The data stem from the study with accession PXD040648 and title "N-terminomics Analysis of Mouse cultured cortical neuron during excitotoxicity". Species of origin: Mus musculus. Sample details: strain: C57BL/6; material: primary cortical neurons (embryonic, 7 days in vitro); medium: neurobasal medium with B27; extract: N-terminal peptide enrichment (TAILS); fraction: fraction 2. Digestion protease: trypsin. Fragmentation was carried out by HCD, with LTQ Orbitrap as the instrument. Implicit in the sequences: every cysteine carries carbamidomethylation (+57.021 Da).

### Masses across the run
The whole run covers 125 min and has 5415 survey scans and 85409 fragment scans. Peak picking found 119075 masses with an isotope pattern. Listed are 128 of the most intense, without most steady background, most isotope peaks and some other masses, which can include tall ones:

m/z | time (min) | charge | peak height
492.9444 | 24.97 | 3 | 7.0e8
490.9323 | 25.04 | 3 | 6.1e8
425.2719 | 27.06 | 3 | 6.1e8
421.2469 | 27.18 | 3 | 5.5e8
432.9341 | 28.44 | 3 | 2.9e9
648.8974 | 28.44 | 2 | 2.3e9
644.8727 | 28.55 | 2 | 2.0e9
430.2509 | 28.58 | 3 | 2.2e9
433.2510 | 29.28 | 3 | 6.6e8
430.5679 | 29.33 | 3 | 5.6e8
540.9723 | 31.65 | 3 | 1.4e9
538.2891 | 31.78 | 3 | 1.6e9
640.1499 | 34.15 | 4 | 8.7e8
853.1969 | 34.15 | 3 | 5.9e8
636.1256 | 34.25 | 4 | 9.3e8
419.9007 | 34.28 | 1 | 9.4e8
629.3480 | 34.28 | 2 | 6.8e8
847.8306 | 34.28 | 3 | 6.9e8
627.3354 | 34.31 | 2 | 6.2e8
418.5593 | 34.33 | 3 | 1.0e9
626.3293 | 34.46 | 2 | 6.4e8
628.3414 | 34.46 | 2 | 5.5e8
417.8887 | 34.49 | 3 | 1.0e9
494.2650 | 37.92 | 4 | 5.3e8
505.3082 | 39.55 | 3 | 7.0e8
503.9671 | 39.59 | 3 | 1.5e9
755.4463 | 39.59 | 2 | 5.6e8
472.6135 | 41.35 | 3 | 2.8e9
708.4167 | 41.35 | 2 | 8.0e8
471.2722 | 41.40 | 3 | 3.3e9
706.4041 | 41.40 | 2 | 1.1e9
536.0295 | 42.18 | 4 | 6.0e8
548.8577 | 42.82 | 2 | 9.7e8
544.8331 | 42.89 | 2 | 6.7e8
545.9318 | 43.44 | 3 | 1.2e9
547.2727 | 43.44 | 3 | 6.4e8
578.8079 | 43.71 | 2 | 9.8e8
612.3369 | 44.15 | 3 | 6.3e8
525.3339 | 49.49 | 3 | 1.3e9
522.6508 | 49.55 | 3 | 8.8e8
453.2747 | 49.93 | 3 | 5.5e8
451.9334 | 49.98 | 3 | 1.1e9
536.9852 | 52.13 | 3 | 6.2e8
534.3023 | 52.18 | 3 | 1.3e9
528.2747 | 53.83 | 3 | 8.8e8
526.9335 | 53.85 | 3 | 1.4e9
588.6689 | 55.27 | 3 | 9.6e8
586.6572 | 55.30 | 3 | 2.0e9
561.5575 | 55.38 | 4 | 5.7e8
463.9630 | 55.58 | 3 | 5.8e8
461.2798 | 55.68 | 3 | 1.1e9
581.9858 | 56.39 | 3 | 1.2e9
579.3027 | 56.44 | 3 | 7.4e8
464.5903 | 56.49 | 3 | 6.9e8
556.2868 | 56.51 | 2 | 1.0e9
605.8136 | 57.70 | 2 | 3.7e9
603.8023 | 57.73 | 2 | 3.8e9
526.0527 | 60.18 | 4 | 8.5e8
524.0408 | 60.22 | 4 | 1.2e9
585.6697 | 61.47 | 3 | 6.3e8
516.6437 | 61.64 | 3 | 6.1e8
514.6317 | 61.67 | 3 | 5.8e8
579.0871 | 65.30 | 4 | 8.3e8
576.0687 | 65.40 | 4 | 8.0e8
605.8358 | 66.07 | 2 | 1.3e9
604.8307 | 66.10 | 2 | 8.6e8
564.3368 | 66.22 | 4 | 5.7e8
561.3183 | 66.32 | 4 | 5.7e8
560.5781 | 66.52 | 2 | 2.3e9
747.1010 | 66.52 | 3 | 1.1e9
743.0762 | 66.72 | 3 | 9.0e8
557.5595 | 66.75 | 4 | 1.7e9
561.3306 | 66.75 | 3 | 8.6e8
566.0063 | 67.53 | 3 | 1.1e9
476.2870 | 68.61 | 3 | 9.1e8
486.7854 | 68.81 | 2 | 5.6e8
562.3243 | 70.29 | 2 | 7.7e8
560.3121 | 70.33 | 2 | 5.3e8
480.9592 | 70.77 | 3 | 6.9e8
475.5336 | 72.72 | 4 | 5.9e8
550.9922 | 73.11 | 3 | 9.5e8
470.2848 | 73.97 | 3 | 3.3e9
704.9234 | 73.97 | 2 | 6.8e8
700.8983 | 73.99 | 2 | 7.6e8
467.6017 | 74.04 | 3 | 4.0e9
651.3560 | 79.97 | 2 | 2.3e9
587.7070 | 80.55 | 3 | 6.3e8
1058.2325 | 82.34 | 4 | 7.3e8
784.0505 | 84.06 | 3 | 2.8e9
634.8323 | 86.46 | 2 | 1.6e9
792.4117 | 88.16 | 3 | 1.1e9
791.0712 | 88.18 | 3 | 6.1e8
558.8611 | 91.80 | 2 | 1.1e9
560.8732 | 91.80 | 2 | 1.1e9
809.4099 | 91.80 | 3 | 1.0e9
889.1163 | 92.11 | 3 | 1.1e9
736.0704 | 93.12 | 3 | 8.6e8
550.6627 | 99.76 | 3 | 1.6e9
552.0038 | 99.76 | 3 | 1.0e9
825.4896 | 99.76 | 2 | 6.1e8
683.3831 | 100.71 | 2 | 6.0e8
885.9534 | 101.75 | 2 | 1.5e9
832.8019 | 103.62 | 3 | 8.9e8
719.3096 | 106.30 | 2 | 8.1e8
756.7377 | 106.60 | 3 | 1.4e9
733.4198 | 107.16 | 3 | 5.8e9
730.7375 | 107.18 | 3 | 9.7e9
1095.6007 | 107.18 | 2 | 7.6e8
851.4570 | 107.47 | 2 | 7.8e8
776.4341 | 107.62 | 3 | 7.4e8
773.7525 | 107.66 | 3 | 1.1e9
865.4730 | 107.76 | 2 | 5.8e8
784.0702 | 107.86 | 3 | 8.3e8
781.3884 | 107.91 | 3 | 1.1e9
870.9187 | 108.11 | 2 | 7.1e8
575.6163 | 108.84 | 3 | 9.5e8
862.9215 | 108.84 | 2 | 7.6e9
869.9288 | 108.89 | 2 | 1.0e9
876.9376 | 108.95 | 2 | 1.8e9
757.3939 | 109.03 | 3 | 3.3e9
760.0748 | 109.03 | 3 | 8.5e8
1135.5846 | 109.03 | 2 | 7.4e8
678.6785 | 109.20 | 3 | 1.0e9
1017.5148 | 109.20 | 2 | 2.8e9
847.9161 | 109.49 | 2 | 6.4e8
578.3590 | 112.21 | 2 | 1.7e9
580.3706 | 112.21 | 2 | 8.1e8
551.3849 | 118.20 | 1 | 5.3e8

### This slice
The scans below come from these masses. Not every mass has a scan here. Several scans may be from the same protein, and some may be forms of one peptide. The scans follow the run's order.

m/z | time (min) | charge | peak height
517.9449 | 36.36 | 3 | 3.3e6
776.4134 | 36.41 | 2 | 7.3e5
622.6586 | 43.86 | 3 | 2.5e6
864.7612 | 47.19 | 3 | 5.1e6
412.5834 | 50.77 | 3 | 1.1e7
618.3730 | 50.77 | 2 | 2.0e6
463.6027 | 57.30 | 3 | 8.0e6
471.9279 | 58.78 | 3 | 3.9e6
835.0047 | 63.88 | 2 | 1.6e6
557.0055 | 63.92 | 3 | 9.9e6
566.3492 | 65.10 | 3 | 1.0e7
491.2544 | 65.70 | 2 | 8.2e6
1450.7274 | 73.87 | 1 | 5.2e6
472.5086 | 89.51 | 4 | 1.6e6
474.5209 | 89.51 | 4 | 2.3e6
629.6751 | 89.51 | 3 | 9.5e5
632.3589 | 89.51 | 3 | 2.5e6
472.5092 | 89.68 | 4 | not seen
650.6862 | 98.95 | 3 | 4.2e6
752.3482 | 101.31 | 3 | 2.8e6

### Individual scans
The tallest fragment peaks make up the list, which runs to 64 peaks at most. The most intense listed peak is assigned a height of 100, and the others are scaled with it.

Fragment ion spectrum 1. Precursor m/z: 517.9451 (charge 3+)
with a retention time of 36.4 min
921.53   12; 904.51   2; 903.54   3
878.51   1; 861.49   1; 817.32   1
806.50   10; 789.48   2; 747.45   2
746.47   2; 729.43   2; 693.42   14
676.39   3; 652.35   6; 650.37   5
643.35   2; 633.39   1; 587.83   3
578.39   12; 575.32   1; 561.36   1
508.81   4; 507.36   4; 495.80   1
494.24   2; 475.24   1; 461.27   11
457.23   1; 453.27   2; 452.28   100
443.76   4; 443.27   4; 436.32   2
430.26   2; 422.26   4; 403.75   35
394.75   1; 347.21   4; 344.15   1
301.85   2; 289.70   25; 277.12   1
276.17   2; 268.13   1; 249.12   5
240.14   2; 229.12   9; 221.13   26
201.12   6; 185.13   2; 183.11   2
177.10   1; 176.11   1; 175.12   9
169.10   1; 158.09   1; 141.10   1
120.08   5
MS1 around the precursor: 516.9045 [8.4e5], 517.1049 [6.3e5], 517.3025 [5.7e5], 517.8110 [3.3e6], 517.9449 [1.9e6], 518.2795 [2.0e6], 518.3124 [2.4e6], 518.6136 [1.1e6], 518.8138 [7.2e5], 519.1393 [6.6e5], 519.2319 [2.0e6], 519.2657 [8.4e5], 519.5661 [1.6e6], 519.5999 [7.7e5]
Identified fragments: {"y1 +R": 175.12, "y4 +TSM": 494.24, "y5 +K(+28.03)": 650.37, "y7 +PK(+28.03)": 903.54, "y7^2": 452.28, "y10^2 +GVD": 587.83, "y11^2 +E": 652.35, "b2 +TF": 249.12, "y1-NH3": 158.09, "y7-H2O^2": 443.27, "y7-NH3^2": 443.76, "y11-H2O^2": 643.35, "a2": 221.13, "internal FE": 277.12, "internal PK(+28.03)K(+28.03)TSM": 729.43, "imm(F)": 120.08}
Suggested sequence: TFEGVDPK(+28.03)K(+28.03)TSMR, probability 0.90

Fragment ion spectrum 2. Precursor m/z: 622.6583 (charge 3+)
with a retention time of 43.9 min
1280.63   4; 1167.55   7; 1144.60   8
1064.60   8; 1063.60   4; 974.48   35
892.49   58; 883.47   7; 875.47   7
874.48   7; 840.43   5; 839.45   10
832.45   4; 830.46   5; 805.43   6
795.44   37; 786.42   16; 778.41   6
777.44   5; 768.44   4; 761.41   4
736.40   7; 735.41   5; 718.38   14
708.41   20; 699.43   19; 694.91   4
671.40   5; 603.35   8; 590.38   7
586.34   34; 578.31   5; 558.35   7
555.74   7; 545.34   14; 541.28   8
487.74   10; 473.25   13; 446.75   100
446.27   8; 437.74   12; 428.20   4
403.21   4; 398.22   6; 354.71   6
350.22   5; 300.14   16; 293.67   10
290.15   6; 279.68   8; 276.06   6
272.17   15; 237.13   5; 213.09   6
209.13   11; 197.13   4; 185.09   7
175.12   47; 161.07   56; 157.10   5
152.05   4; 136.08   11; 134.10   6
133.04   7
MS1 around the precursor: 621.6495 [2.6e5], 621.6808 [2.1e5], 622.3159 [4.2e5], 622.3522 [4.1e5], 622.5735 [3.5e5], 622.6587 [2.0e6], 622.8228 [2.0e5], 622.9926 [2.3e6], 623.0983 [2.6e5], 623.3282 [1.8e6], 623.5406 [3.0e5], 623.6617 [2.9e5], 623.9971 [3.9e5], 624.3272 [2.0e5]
Identified fragments: {"y1 +R": 175.12, "y2 +D": 290.15, "y3 +K(+28.03)": 446.27, "y4 +V": 545.34, "y5 +Y": 708.41, "y5^2": 354.71, "y6 +S": 795.44, "y6^2": 398.22, "y7 +P": 892.49, "y7^2": 446.75, "y9 +CD": 1167.55, "y10 +I": 1280.63, "y13^2 +K(+28.03)QL": 839.45, "b3 +(+28.03)-CK(+28.03)Q": 473.25, "b3^2": 237.13, "b4 +L": 586.34, "b4^2": 293.67, "b5 +I": 699.43, "b5^2": 350.22, "b7 +CD": 974.48, "b7^2": 487.74, "y6-NH3": 778.41, "y7-H2O": 874.48, "y7-NH3": 875.47, "y7-H2O^2": 437.74, "a1": 161.07, "a4": 558.35, "internal PS-CO": 157.10, "internal PS": 185.09, "internal DP": 213.09, "internal CD": 276.06, "internal PSYVK(+28.03)": 603.35, "internal PSYVK(+28.03)D": 718.38, "imm(C(cam))": 133.04, "imm(Y)": 136.08}
Suggested sequence: (+28.03)-CK(+28.03)QLICDPSYVK(+28.03)DR, probability 0.90

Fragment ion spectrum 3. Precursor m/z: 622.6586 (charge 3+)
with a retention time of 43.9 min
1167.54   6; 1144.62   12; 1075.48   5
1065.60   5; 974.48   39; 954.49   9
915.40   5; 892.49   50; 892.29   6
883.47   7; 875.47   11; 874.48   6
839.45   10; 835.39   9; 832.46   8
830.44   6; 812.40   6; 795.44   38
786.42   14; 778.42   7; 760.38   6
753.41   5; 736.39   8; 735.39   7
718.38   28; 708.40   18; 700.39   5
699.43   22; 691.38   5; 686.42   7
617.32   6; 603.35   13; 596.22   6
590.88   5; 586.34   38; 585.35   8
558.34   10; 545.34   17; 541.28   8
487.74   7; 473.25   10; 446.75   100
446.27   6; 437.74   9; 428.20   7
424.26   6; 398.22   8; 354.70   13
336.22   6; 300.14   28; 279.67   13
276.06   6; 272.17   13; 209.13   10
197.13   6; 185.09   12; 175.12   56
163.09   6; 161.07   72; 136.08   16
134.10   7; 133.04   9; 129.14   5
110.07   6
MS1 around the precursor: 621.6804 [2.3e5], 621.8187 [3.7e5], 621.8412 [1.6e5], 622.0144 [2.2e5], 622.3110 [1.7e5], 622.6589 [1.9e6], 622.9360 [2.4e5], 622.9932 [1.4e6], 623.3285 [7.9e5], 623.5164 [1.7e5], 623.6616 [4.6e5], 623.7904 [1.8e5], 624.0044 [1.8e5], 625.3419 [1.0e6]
Same precursor as scan 2 and at about the same time. Recurring here: that scan's y5, y5^2, y6, y6^2, y7, y7^2, y9 and y13^2.
Identified fragments: {"y1 +R": 175.12, "y3 +K(+28.03)D": 446.27, "y4 +V": 545.34, "y5 +Y": 708.40, "y5^2": 354.70, "y6 +S": 795.44, "y6^2": 398.22, "y7 +P": 892.49, "y7^2": 446.75, "y9 +CD": 1167.54, "y13^2": 839.45, "b3 +(+28.03)-CK(+28.03)Q": 473.25, "b4 +L": 586.34, "b5 +I": 699.43, "b7 +CD": 974.48, "b7^2": 487.74, "y5-NH3": 691.38, "y6-NH3": 778.42, "y7-H2O": 874.48, "y7-NH3": 875.47, "y7-H2O^2": 437.74, "y13-H2O^2": 830.44, "a1": 161.07, "a4": 558.34, "internal PS": 185.09, "internal CD": 276.06, "internal PSYVK(+28.03)": 603.35, "internal PSYVK(+28.03)D": 718.38, "imm(C(cam))": 133.04, "imm(Y)": 136.08}
Suggested sequence: (+28.03)-CK(+28.03)QLICDPSYVK(+28.03)DR, probability 0.90

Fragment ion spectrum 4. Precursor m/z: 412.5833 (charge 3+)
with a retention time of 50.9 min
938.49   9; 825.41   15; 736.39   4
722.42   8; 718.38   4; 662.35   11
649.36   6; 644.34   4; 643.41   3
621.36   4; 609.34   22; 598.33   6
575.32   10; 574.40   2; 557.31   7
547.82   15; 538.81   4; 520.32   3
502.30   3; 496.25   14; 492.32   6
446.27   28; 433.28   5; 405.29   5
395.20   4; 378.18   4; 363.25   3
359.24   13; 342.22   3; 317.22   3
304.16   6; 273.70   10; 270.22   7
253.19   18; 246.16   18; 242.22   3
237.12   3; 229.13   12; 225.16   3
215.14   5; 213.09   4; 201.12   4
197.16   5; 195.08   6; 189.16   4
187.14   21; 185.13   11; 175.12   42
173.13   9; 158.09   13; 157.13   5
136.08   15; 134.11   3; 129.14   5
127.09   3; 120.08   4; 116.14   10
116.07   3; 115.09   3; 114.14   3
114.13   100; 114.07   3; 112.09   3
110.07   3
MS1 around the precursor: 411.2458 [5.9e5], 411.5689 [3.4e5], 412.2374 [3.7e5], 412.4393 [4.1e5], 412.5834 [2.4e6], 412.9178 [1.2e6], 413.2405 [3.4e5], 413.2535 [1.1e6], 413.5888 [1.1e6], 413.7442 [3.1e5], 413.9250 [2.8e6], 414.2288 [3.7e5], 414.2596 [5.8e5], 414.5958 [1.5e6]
Identified fragments: {"y1 +R": 175.12, "y2 +A": 246.16, "y3 +L": 359.24, "y4 +S": 446.27, "y5 +E": 575.32, "y6 +S": 662.35, "y7 +Y": 825.41, "y8 +L": 938.49, "y9^2 +K(+28.03)": 547.82, "b4": 574.40, "y1-NH3": 158.09, "y2-NH3": 229.13, "y3-NH3": 342.22, "y5-H2O": 557.31, "y6-H2O": 644.34, "y9-H2O^2": 538.81, "b3-H2O^2": 197.16, "a1": 114.13, "internal LA-CO": 157.13, "internal SL-CO": 173.13, "internal LA": 185.13, "internal SL": 201.12, "internal K(+28.03)L-CO": 242.22, "internal K(+28.03)L": 270.22, "internal K(+28.03)LY": 433.28, "internal K(+28.03)LYS": 520.32, "imm(R-NH3)": 112.09, "imm(Y)": 136.08}
Suggested sequence: (+28.03)-IK(+28.03)LYSESLAR, probability 0.90

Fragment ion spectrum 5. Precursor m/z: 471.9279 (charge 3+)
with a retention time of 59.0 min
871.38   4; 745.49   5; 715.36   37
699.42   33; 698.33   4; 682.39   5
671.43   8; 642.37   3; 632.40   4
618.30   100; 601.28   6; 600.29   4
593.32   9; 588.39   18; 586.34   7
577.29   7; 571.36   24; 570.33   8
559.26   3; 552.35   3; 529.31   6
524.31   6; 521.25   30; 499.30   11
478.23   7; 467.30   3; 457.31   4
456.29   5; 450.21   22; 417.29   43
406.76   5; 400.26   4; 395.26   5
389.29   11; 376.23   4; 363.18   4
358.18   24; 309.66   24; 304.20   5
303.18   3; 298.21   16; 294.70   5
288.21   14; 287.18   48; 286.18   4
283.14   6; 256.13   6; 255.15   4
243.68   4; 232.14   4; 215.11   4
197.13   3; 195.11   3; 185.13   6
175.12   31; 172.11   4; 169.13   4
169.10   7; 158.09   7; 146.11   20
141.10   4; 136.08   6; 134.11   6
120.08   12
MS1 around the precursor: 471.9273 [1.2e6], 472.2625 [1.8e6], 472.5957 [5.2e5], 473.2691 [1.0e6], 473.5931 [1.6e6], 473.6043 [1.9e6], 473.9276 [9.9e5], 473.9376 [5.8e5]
Identified fragments: {"y1 +R": 175.12, "y2 +G": 232.14, "y3 +M": 363.18, "y4 +S": 450.21, "y5 +A": 521.25, "y6 +P": 618.30, "y6^2": 309.66, "y7 +P": 715.36, "y7^2": 358.18, "b2 +FK(+28.03)": 304.20, "b3 +L": 417.29, "b5 +PG": 571.36, "b5^2": 286.18, "b6 +Q": 699.42, "y1-NH3": 158.09, "y2-NH3": 215.11, "y6-H2O": 600.29, "y6-NH3": 601.28, "y7-NH3": 698.33, "b2-NH3": 287.18, "b3-NH3": 400.26, "b6-NH3": 682.39, "a3": 389.29, "a6": 671.43, "internal PA-CO": 141.10, "internal PA": 169.10, "internal PP": 195.11, "internal PAS": 256.13, "imm(F)": 120.08}
Suggested sequence: FK(+28.03)LPGQPPASMGR, probability 0.90

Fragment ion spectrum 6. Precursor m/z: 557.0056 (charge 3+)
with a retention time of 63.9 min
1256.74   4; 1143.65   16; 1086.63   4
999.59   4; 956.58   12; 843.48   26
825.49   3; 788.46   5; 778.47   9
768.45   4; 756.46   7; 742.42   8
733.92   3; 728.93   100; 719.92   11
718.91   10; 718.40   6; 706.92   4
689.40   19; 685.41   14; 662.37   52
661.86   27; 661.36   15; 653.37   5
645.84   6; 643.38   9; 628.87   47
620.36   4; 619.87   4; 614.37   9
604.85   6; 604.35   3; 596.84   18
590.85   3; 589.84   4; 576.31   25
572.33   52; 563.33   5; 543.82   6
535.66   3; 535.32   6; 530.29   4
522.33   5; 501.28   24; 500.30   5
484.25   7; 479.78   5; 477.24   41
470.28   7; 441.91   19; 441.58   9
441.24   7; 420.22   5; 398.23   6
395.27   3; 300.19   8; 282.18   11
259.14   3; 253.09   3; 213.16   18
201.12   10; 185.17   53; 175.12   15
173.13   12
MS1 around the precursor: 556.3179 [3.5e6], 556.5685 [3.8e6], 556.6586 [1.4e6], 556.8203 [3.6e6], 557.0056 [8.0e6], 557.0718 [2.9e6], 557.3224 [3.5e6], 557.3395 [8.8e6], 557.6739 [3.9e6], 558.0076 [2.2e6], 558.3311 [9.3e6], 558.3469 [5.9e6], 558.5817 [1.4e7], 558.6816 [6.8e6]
Identified fragments: {"y1 +R": 175.12, "y4 +PTQ": 501.28, "y6 +QI": 742.42, "y7 +T": 843.48, "y8 +K(+28.03)": 999.59, "y8^2": 500.30, "y9 +S": 1086.63, "y9^2": 543.82, "y10 +G": 1143.65, "y10^2": 572.33, "y11 +I": 1256.74, "y11^2": 628.87, "y12^2 +L": 685.41, "y13^2 +S": 728.93, "y14^2 +V": 778.47, "b2 +LV": 213.16, "b3 +S": 300.19, "y4-NH3": 484.25, "y10-H2O^2": 563.33, "y11-H2O^2": 619.87, "y11-NH3^2": 620.36, "y13-H2O^2": 719.92, "b3-H2O": 282.18, "b4-H2O": 395.27, "a2": 185.17, "internal SL-CO": 173.13, "internal SL": 201.12}
Suggested sequence: LVSLIGSK(+28.03)TQIPTQR, probability 0.90

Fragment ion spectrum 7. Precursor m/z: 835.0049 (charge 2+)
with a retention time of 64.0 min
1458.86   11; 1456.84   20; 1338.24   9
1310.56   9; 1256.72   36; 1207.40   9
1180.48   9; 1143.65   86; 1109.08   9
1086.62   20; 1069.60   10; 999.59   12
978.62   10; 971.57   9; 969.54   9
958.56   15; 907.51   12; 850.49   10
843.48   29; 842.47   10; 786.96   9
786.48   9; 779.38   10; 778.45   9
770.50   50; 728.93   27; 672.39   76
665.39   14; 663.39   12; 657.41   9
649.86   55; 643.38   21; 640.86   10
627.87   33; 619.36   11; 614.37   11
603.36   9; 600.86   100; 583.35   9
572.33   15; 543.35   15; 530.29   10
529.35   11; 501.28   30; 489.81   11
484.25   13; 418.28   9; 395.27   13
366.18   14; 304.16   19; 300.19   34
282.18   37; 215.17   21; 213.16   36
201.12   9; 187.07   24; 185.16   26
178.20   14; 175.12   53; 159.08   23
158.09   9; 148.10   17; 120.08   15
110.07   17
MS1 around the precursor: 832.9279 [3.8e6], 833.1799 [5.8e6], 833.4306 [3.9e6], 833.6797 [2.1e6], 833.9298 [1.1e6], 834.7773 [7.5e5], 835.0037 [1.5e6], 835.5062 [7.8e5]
Same neutral mass as scan 6, in a different charge state and at about the same time. The peaks in common include that scan's y4, y7, y8, y9, y10, y10^2, y11 and y13^2.
Identified fragments: {"y1 +R": 175.12, "y4 +PTQ": 501.28, "y5 +I": 614.37, "y7 +TQ": 843.48, "y8 +K(+28.03)": 999.59, "y9 +S": 1086.62, "y10 +G": 1143.65, "y10^2": 572.33, "y11 +I": 1256.72, "y13 +SL": 1456.84, "y13^2": 728.93, "b2 +LV": 213.16, "b3 +S": 300.19, "y1-NH3": 158.09, "y4-NH3": 484.25, "y9-NH3": 1069.60, "b3-H2O": 282.18, "b4-H2O": 395.27, "a2": 185.16}
Suggested sequence: LVSLIGSK(+28.03)TQIPTQR, probability 0.90

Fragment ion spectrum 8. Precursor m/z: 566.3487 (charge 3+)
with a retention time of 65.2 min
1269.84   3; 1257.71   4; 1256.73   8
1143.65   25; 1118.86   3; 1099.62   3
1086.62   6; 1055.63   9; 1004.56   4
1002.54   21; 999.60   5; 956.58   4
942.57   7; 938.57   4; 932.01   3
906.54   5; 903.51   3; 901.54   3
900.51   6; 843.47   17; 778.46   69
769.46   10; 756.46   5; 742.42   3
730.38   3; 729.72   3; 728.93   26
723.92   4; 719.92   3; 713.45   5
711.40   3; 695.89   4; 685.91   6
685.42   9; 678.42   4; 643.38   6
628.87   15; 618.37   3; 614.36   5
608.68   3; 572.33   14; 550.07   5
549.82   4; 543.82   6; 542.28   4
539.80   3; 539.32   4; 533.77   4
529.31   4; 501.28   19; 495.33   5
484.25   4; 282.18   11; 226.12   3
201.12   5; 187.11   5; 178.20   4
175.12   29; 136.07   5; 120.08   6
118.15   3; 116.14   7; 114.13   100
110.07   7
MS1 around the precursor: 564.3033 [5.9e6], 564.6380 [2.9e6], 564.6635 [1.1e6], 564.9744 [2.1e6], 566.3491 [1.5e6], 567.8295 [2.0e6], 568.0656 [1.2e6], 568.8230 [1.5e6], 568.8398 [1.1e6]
Compared with scan 7, this peptide measures about 28.03 Da heavier. Recurring here: scan 7's y5, y7, y8, y9, y10, y10^2, y11 and y13^2.
Identified fragments: {"y1 +R": 175.12, "y4 +PTQ": 501.28, "y5 +I": 614.36, "y6 +Q": 742.42, "y7 +T": 843.47, "y8 +K(+28.03)": 999.60, "y9 +S": 1086.62, "y9^2": 543.82, "y10 +G": 1143.65, "y10^2": 572.33, "y11 +I": 1256.73, "y11^2": 628.87, "y12^2 +L": 685.42, "y13^2 +S": 728.93, "y14^2 +V": 778.46, "y4-NH3": 484.25, "y13-H2O^2": 719.92, "y14-H2O^2": 769.46, "a1": 114.13, "internal VS": 187.11, "internal SL": 201.12}
Suggested sequence: (+28.03)-LVSLIGSK(+28.03)TQIPTQR, probability 0.90

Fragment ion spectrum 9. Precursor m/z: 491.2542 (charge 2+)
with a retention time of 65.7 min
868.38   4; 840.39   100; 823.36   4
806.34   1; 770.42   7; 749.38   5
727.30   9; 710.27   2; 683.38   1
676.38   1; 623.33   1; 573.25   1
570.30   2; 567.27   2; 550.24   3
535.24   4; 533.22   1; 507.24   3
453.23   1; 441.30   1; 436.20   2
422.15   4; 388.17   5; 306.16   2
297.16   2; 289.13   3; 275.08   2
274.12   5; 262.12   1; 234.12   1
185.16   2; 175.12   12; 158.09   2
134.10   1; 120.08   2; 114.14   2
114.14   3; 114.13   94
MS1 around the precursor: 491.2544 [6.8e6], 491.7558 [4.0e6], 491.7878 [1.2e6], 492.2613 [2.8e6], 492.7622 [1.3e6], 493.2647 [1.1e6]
Identified fragments: {"y1 +R": 175.12, "y2 +M": 306.16, "y3 +F": 453.23, "y4 +N": 567.27, "y5 +C": 727.30, "y6 +L": 840.39, "y1-NH3": 158.09, "y2-NH3": 289.13, "y3-NH3": 436.20, "y4-NH3": 550.24, "y5-NH3": 710.27, "y6-NH3": 823.36, "a1": 114.13, "internal NF-CO": 234.12, "internal NF": 262.12, "internal LC": 274.12, "internal CN": 275.08, "internal LCN": 388.17, "internal CNF": 422.15, "internal LCNF": 535.24, "imm(F)": 120.08}
Suggested sequence: (+28.03)-LLCNFMR, probability 0.90

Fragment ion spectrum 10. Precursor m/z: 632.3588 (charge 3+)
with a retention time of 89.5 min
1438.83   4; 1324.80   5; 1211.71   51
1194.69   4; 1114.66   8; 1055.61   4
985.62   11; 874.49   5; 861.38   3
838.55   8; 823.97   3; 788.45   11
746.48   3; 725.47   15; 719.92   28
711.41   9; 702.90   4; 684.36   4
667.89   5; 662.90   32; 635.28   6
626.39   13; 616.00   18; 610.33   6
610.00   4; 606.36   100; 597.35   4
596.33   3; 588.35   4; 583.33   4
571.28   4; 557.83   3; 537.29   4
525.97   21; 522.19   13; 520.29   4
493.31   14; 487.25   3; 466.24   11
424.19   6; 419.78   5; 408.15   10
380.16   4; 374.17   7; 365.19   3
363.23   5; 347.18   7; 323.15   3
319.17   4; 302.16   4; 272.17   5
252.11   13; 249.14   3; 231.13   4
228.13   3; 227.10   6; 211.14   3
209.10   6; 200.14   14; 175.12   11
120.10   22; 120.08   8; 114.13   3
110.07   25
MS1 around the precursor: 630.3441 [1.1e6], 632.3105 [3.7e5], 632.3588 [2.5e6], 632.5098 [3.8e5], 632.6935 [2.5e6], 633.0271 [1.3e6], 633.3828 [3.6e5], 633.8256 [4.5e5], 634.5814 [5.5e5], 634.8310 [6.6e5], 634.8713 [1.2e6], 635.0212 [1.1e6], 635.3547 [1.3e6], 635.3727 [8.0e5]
Identified fragments: {"y1 +R": 175.12, "y3 +GS": 319.17, "y4 +F": 466.24, "y5 +K(+32.06)": 626.39, "y6 +V": 725.47, "y6^2": 363.23, "y7 +I": 838.55, "y7^2": 419.78, "y8 +F": 985.62, "y8^2": 493.31, "y9 +E": 1114.66, "y9^2": 557.83, "y10 +P": 1211.71, "y10^2": 606.36, "y11 +L": 1324.80, "y11^2": 662.90, "y12 +N": 1438.83, "y12^2": 719.92, "y13^2 +H": 788.45, "y13^3": 525.97, "y14^2 +A": 823.97, "y15^2 +T": 874.49, "y15^3": 583.33, "b2 +(+32.06)-DT": 249.14, "b5 +AHN": 571.28, "b6 +L": 684.36, "y10-NH3": 1194.69, "y10-H2O^2": 597.35, "y12-NH3^2": 711.41, "b2-H2O": 231.13, "b3-H2O": 302.16, "a1": 120.10, "internal NL-CO": 200.14, "internal AH": 209.10, "internal LP": 211.14, "internal PE": 227.10, "internal NL": 228.13, "internal HN": 252.11, "internal AHN": 323.15, "internal HNL": 365.19, "internal PEF": 374.17, "internal TAHN": 424.19, "internal LPEF": 487.25, "internal PEFIVK(+32.06)": 746.48, "imm(H)": 110.07, "imm(F)": 120.08}
Suggested sequence: (+32.06)-DTAHNLPEFIVK(+32.06)FGSR, probability 0.90

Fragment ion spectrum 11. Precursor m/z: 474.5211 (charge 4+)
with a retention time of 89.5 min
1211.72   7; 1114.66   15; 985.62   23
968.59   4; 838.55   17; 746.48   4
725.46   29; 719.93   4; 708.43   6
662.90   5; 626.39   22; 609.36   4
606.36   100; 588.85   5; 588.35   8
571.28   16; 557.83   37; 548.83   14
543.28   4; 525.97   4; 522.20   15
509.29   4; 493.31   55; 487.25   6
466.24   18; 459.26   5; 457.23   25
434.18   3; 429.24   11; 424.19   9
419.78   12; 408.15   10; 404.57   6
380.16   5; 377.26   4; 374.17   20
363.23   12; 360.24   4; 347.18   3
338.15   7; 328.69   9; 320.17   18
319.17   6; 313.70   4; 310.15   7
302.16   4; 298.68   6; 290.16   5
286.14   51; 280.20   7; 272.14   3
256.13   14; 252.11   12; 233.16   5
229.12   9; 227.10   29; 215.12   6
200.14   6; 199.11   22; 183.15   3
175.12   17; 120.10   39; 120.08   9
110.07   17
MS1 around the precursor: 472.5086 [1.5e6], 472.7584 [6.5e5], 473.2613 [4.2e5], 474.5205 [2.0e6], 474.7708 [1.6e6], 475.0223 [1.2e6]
The same neutral mass as scan 10, in a different charge state and at about the same time. Recurring here: scan 10's y8^2, y9, y9^2, y10, y10^2, y11^2, y12^2 and y13^3.
Identified fragments: {"y1 +R": 175.12, "y3 +GS": 319.17, "y4 +F": 466.24, "y5 +K(+32.06)": 626.39, "y5^2": 313.70, "y6 +V": 725.46, "y6^2": 363.23, "y7 +I": 838.55, "y7^2": 419.78, "y8 +F": 985.62, "y8^2": 493.31, "y9 +E": 1114.66, "y9^2": 557.83, "y10 +P": 1211.72, "y10^2": 606.36, "y10^3": 404.57, "y11^2 +L": 662.90, "y12^2 +N": 719.93, "y13^3 +H": 525.97, "b3 +(+32.06)-DTA": 320.17, "b4 +H": 457.23, "b4^2": 229.12, "b5 +N": 571.28, "b5^2": 286.14, "y5-NH3": 609.36, "y6-NH3": 708.43, "y8-NH3": 968.59, "y9-H2O^2": 548.83, "b3-H2O": 302.16, "a1": 120.10, "a4": 429.24, "a5": 543.28, "internal PE-CO": 199.11, "internal PE": 227.10, "internal HN": 252.11, "internal TAH": 310.15, "internal PEF": 374.17, "internal TAHN": 424.19, "internal LPEF": 487.25, "internal PEFIVK(+32.06)": 746.48, "imm(H)": 110.07, "imm(F)": 120.08}
Suggested sequence: (+32.06)-DTAHNLPEFIVK(+32.06)FGSR, probability 0.90

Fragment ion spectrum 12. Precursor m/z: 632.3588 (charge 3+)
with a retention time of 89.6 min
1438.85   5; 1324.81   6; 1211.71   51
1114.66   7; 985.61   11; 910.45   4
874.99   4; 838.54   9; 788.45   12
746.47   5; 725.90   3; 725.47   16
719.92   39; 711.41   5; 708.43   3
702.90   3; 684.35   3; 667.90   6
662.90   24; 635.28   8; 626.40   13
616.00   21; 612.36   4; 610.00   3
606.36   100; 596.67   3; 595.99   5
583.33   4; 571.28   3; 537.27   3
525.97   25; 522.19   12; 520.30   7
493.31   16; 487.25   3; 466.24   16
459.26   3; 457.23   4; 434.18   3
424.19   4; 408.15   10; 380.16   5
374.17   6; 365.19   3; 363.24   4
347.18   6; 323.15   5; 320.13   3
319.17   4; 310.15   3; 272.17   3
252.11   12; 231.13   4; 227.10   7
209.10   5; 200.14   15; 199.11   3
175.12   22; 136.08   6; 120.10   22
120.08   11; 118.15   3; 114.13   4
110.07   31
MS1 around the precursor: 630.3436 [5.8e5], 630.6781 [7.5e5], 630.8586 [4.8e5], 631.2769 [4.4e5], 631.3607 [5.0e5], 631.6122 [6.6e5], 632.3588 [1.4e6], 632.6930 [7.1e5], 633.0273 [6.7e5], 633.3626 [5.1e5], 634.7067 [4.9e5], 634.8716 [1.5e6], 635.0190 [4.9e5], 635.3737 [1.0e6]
Same precursor as scan 10 and at about the same time. Recurring here: that scan's y10^2, y11, y11^2, y12, y12^2, y13^2, y13^3 and y15^3.
Identified fragments: {"y1 +R": 175.12, "y3 +GS": 319.17, "y4 +F": 466.24, "y5 +K(+32.06)": 626.40, "y6 +V": 725.47, "y6^2": 363.24, "y7 +I": 838.54, "y8 +F": 985.61, "y8^2": 493.31, "y9 +E": 1114.66, "y10 +P": 1211.71, "y10^2": 606.36, "y11 +L": 1324.81, "y11^2": 662.90, "y12 +N": 1438.85, "y12^2": 719.92, "y13^2 +H": 788.45, "y13^3": 525.97, "y15^3 +TA": 583.33, "b4": 457.23, "b5 +N": 571.28, "b8 +LPE": 910.45, "y6-NH3": 708.43, "y12-NH3^2": 711.41, "b2-H2O": 231.13, "a1": 120.10, "internal PE-CO": 199.11, "internal AH": 209.10, "internal PE": 227.10, "internal HN": 252.11, "internal TAH": 310.15, "internal AHN": 323.15, "internal HNL": 365.19, "internal PEF": 374.17, "internal TAHN": 424.19, "internal LPEF": 487.25, "internal PEFIVK(+32.06)": 746.47, "imm(H)": 110.07, "imm(F)": 120.08}
Suggested sequence: (+32.06)-DTAHNLPEFIVK(+32.06)FGSR, probability 0.90

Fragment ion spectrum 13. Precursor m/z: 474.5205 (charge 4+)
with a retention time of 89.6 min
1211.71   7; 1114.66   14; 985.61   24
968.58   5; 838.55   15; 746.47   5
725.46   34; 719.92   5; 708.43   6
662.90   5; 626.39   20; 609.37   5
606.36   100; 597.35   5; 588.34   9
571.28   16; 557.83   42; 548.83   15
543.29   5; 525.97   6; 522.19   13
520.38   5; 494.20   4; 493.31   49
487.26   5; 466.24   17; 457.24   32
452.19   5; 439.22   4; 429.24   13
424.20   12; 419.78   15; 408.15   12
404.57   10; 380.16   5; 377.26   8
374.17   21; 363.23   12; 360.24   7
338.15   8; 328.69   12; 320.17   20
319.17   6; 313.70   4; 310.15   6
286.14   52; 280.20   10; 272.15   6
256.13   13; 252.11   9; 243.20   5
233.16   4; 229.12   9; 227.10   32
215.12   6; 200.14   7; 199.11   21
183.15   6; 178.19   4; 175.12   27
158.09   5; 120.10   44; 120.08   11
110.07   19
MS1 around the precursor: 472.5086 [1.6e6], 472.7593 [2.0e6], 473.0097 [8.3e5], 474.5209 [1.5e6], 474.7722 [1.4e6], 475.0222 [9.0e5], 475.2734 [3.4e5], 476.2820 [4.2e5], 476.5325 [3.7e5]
Same neutral mass as scan 10, at another charge and at about the same time. Recurring here: scan 10's y8^2, y9, y9^2, y10, y10^2, y11^2, y12^2 and y13^3.
Identified fragments: {"y1 +R": 175.12, "y3 +GS": 319.17, "y4 +F": 466.24, "y5 +K(+32.06)": 626.39, "y5^2": 313.70, "y6 +V": 725.46, "y6^2": 363.23, "y7 +I": 838.55, "y7^2": 419.78, "y8 +F": 985.61, "y8^2": 493.31, "y9 +E": 1114.66, "y9^2": 557.83, "y10 +P": 1211.71, "y10^2": 606.36, "y10^3": 404.57, "y11^2 +L": 662.90, "y12^2 +N": 719.92, "y13^3 +H": 525.97, "b3 +(+32.06)-DTA": 320.17, "b4 +H": 457.24, "b4^2": 229.12, "b5 +N": 571.28, "b5^2": 286.14, "y1-NH3": 158.09, "y5-NH3": 609.37, "y6-NH3": 708.43, "y8-NH3": 968.58, "y9-H2O^2": 548.83, "y10-H2O^2": 597.35, "b4-H2O": 439.22, "a1": 120.10, "a4": 429.24, "internal PE-CO": 199.11, "internal PE": 227.10, "internal HN": 252.11, "internal TAH": 310.15, "internal PEF": 374.17, "internal TAHN": 424.20, "internal LPEF": 487.26, "internal FIVK(+32.06)": 520.38, "internal PEFIVK(+32.06)": 746.47, "imm(H)": 110.07, "imm(F)": 120.08}
Suggested sequence: (+32.06)-DTAHNLPEFIVK(+32.06)FGSR, probability 0.90

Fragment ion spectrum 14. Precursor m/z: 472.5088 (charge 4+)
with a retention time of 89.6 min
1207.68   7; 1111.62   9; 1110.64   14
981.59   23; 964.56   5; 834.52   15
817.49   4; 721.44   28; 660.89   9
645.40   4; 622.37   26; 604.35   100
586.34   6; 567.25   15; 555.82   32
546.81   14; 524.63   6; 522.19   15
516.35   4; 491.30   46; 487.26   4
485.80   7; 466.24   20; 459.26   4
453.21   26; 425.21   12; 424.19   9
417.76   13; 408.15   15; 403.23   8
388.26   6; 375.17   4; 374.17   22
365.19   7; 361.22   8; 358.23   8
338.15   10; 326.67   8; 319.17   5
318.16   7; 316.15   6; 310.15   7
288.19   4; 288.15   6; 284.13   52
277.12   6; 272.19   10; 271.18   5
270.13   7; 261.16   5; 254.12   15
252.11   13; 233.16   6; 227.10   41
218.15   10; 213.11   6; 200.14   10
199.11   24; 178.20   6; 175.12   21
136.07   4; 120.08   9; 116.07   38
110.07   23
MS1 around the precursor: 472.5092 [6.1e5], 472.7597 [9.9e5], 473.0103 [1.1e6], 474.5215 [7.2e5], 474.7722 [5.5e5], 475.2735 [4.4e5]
Relative to scan 13, this peptide measures about 8.05 Da lighter. The peaks in common include scan 13's y1, y3 and y4.
Identified fragments: {"y1 +R": 175.12, "y3 +GS": 319.17, "y4 +F": 466.24, "y5 +K(+28.03)": 622.37, "y6 +V": 721.44, "y6^2": 361.22, "y7 +I": 834.52, "y7^2": 417.76, "y8 +F": 981.59, "y8^2": 491.30, "y9 +E": 1110.64, "y9^2": 555.82, "y10 +P": 1207.68, "y10^2": 604.35, "y10^3": 403.23, "y11^2 +L": 660.89, "y13^3 +HN": 524.63, "b3 +(+28.03)-DTA": 316.15, "b4 +H": 453.21, "b5 +N": 567.25, "b5^2": 284.13, "y7-NH3": 817.49, "y8-NH3": 964.56, "y9-H2O^2": 546.81, "a1": 116.07, "a4": 425.21, "internal PE-CO": 199.11, "internal PE": 227.10, "internal FI-CO": 233.16, "internal HN": 252.11, "internal FI": 261.16, "internal EF": 277.12, "internal TAH": 310.15, "internal PEF": 374.17, "internal TAHN": 424.19, "internal LPEF": 487.26, "internal FIVK(+28.03)": 516.35, "imm(H)": 110.07, "imm(F)": 120.08}
Suggested sequence: (+28.03)-DTAHNLPEFIVK(+28.03)FGSR, probability 0.90

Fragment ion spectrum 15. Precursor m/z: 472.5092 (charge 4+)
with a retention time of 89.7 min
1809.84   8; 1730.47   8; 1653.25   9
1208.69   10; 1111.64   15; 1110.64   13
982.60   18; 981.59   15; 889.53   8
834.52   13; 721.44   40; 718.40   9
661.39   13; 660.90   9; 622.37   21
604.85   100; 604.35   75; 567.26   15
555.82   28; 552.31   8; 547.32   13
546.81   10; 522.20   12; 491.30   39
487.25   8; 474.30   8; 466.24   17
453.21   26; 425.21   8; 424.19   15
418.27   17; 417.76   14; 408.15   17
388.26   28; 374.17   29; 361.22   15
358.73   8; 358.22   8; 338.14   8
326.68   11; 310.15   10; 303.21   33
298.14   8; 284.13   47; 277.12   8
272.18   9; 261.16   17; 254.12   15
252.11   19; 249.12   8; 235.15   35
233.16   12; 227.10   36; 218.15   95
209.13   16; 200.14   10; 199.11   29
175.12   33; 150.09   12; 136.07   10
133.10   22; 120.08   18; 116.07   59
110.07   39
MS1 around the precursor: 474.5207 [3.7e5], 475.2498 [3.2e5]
The same precursor as scan 14 and at about the same time. Shared peaks include scan 14's y7, y7^2, y8, y8^2, y9, y9^2, y10^2 and y11^2.
Identified fragments: {"y1 +R": 175.12, "y4 +FGS": 466.24, "y5 +K(+28.03)": 622.37, "y6 +V": 721.44, "y6^2": 361.22, "y7 +I": 834.52, "y7^2": 417.76, "y8 +F": 981.59, "y8^2": 491.30, "y9 +E": 1110.64, "y9^2": 555.82, "y10^2 +P": 604.35, "y11^2 +L": 660.90, "b4": 453.21, "b5 +N": 567.26, "b5^2": 284.13, "y9-H2O^2": 546.81, "b2-H2O": 227.10, "b3-H2O": 298.14, "a1": 116.07, "a4": 425.21, "internal FI-CO": 233.16, "internal EF-CO": 249.12, "internal HN": 252.11, "internal FI": 261.16, "internal EF": 277.12, "internal PEF": 374.17, "internal TAHN": 424.19, "internal LPEF": 487.25, "imm(H)": 110.07, "imm(F)": 120.08, "y9-H2O^2 M+1": 547.32, "y10^2 M+1": 604.85, "y8 M+1": 982.60, "y9 M+1": 1111.64}
Suggested sequence: (+28.03)-DTAHNLPEFIVK(+28.03)FGSR, probability 0.90

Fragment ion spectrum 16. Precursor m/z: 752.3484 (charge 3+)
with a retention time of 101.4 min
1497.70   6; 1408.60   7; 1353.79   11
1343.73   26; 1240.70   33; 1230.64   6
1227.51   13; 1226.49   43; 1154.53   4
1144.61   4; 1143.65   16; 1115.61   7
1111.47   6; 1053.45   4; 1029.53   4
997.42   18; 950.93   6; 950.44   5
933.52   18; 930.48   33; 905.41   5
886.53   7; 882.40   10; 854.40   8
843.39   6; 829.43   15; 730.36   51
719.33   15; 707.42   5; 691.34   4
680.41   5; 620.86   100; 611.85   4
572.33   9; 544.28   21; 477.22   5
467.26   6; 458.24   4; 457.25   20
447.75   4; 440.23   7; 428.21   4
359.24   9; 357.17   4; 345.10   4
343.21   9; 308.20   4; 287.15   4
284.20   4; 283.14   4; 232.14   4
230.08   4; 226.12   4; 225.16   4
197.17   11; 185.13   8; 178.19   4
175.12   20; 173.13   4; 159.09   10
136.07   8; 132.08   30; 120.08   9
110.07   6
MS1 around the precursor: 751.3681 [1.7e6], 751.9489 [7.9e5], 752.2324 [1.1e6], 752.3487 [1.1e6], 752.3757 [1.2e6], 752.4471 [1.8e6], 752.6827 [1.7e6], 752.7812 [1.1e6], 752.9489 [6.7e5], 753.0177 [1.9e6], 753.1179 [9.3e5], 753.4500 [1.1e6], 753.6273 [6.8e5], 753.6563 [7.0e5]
Identified fragments: {"y1 +R": 175.12, "y2 +G": 232.14, "y4 +PQ": 457.25, "y5 +S": 544.28, "y6 +W": 730.36, "y7 +V": 829.43, "y8 +T": 930.48, "y9 +V": 1029.53, "b3 +(+42.01)-MFR": 477.22, "b5 +NQ": 719.33, "b6 +Y": 882.40, "b7 +D": 997.42, "b8 +N": 1111.47, "b9 +D": 1226.49, "y4-NH3": 440.23, "y6-NH3^2": 357.17, "b11-H2O": 1408.60, "a6": 854.40, "internal PQ": 226.12, "internal DN": 230.08, "internal PQG": 283.14, "internal DND": 345.10, "imm(F)": 120.08, "imm(Y)": 136.07, "imm(W)": 159.09}
Suggested sequence: (+42.01)-MFRNQYDNDVTVWSPQGR, probability 0.99

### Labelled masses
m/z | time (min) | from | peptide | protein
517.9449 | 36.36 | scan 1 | TFEGVDPK(+28.03)K(+28.03)TSMR | Gdi2
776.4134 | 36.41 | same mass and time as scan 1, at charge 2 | TFEGVDPK(+28.03)K(+28.03)TSMR | Gdi2
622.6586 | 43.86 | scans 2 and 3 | (+28.03)-CK(+28.03)QLICDPSYVK(+28.03)DR | Gdi2
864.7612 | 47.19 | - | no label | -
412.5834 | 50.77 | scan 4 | (+28.03)-IK(+28.03)LYSESLAR | Gdi2 (or a close relative)
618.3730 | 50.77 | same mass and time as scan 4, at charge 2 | (+28.03)-IK(+28.03)LYSESLAR | Gdi2 (or a close relative)
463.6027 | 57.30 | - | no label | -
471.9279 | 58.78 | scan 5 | FK(+28.03)LPGQPPASMGR | Gdi2
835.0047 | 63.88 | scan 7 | LVSLIGSK(+28.03)TQIPTQR | Psma1
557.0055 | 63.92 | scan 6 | LVSLIGSK(+28.03)TQIPTQR | Psma1
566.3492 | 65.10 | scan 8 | (+28.03)-LVSLIGSK(+28.03)TQIPTQR | Psma1
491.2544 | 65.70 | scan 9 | (+28.03)-LLCNFMR | Psma1
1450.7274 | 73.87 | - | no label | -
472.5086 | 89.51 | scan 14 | (+28.03)-DTAHNLPEFIVK(+28.03)FGSR | Plxnb2
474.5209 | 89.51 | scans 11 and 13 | (+32.06)-DTAHNLPEFIVK(+32.06)FGSR | Plxnb2
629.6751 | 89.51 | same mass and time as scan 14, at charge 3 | (+28.03)-DTAHNLPEFIVK(+28.03)FGSR | Plxnb2
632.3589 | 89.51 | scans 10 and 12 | (+32.06)-DTAHNLPEFIVK(+32.06)FGSR | Plxnb2
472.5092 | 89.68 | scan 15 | (+28.03)-DTAHNLPEFIVK(+28.03)FGSR | Plxnb2
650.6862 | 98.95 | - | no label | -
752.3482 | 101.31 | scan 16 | (+42.01)-MFRNQYDNDVTVWSPQGR | Psma1

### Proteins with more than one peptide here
- Scans 1, 2, 3, 4 and 5: 4 peptides of Rab GDP dissociation inhibitor beta (Gdi2, Q61598). These scans cover residues 56-68, 157-169, 209-218 and 277-290 of its 445 residues. 1 of the peptides could also come from a close relative.
- Scans 6, 7, 8, 9 and 16: 3 peptides of Proteasome subunit alpha type-1 (Psma1, Q9R1P4). These scans cover residues 1-18, 83-89 and 108-122 of its 263 residues.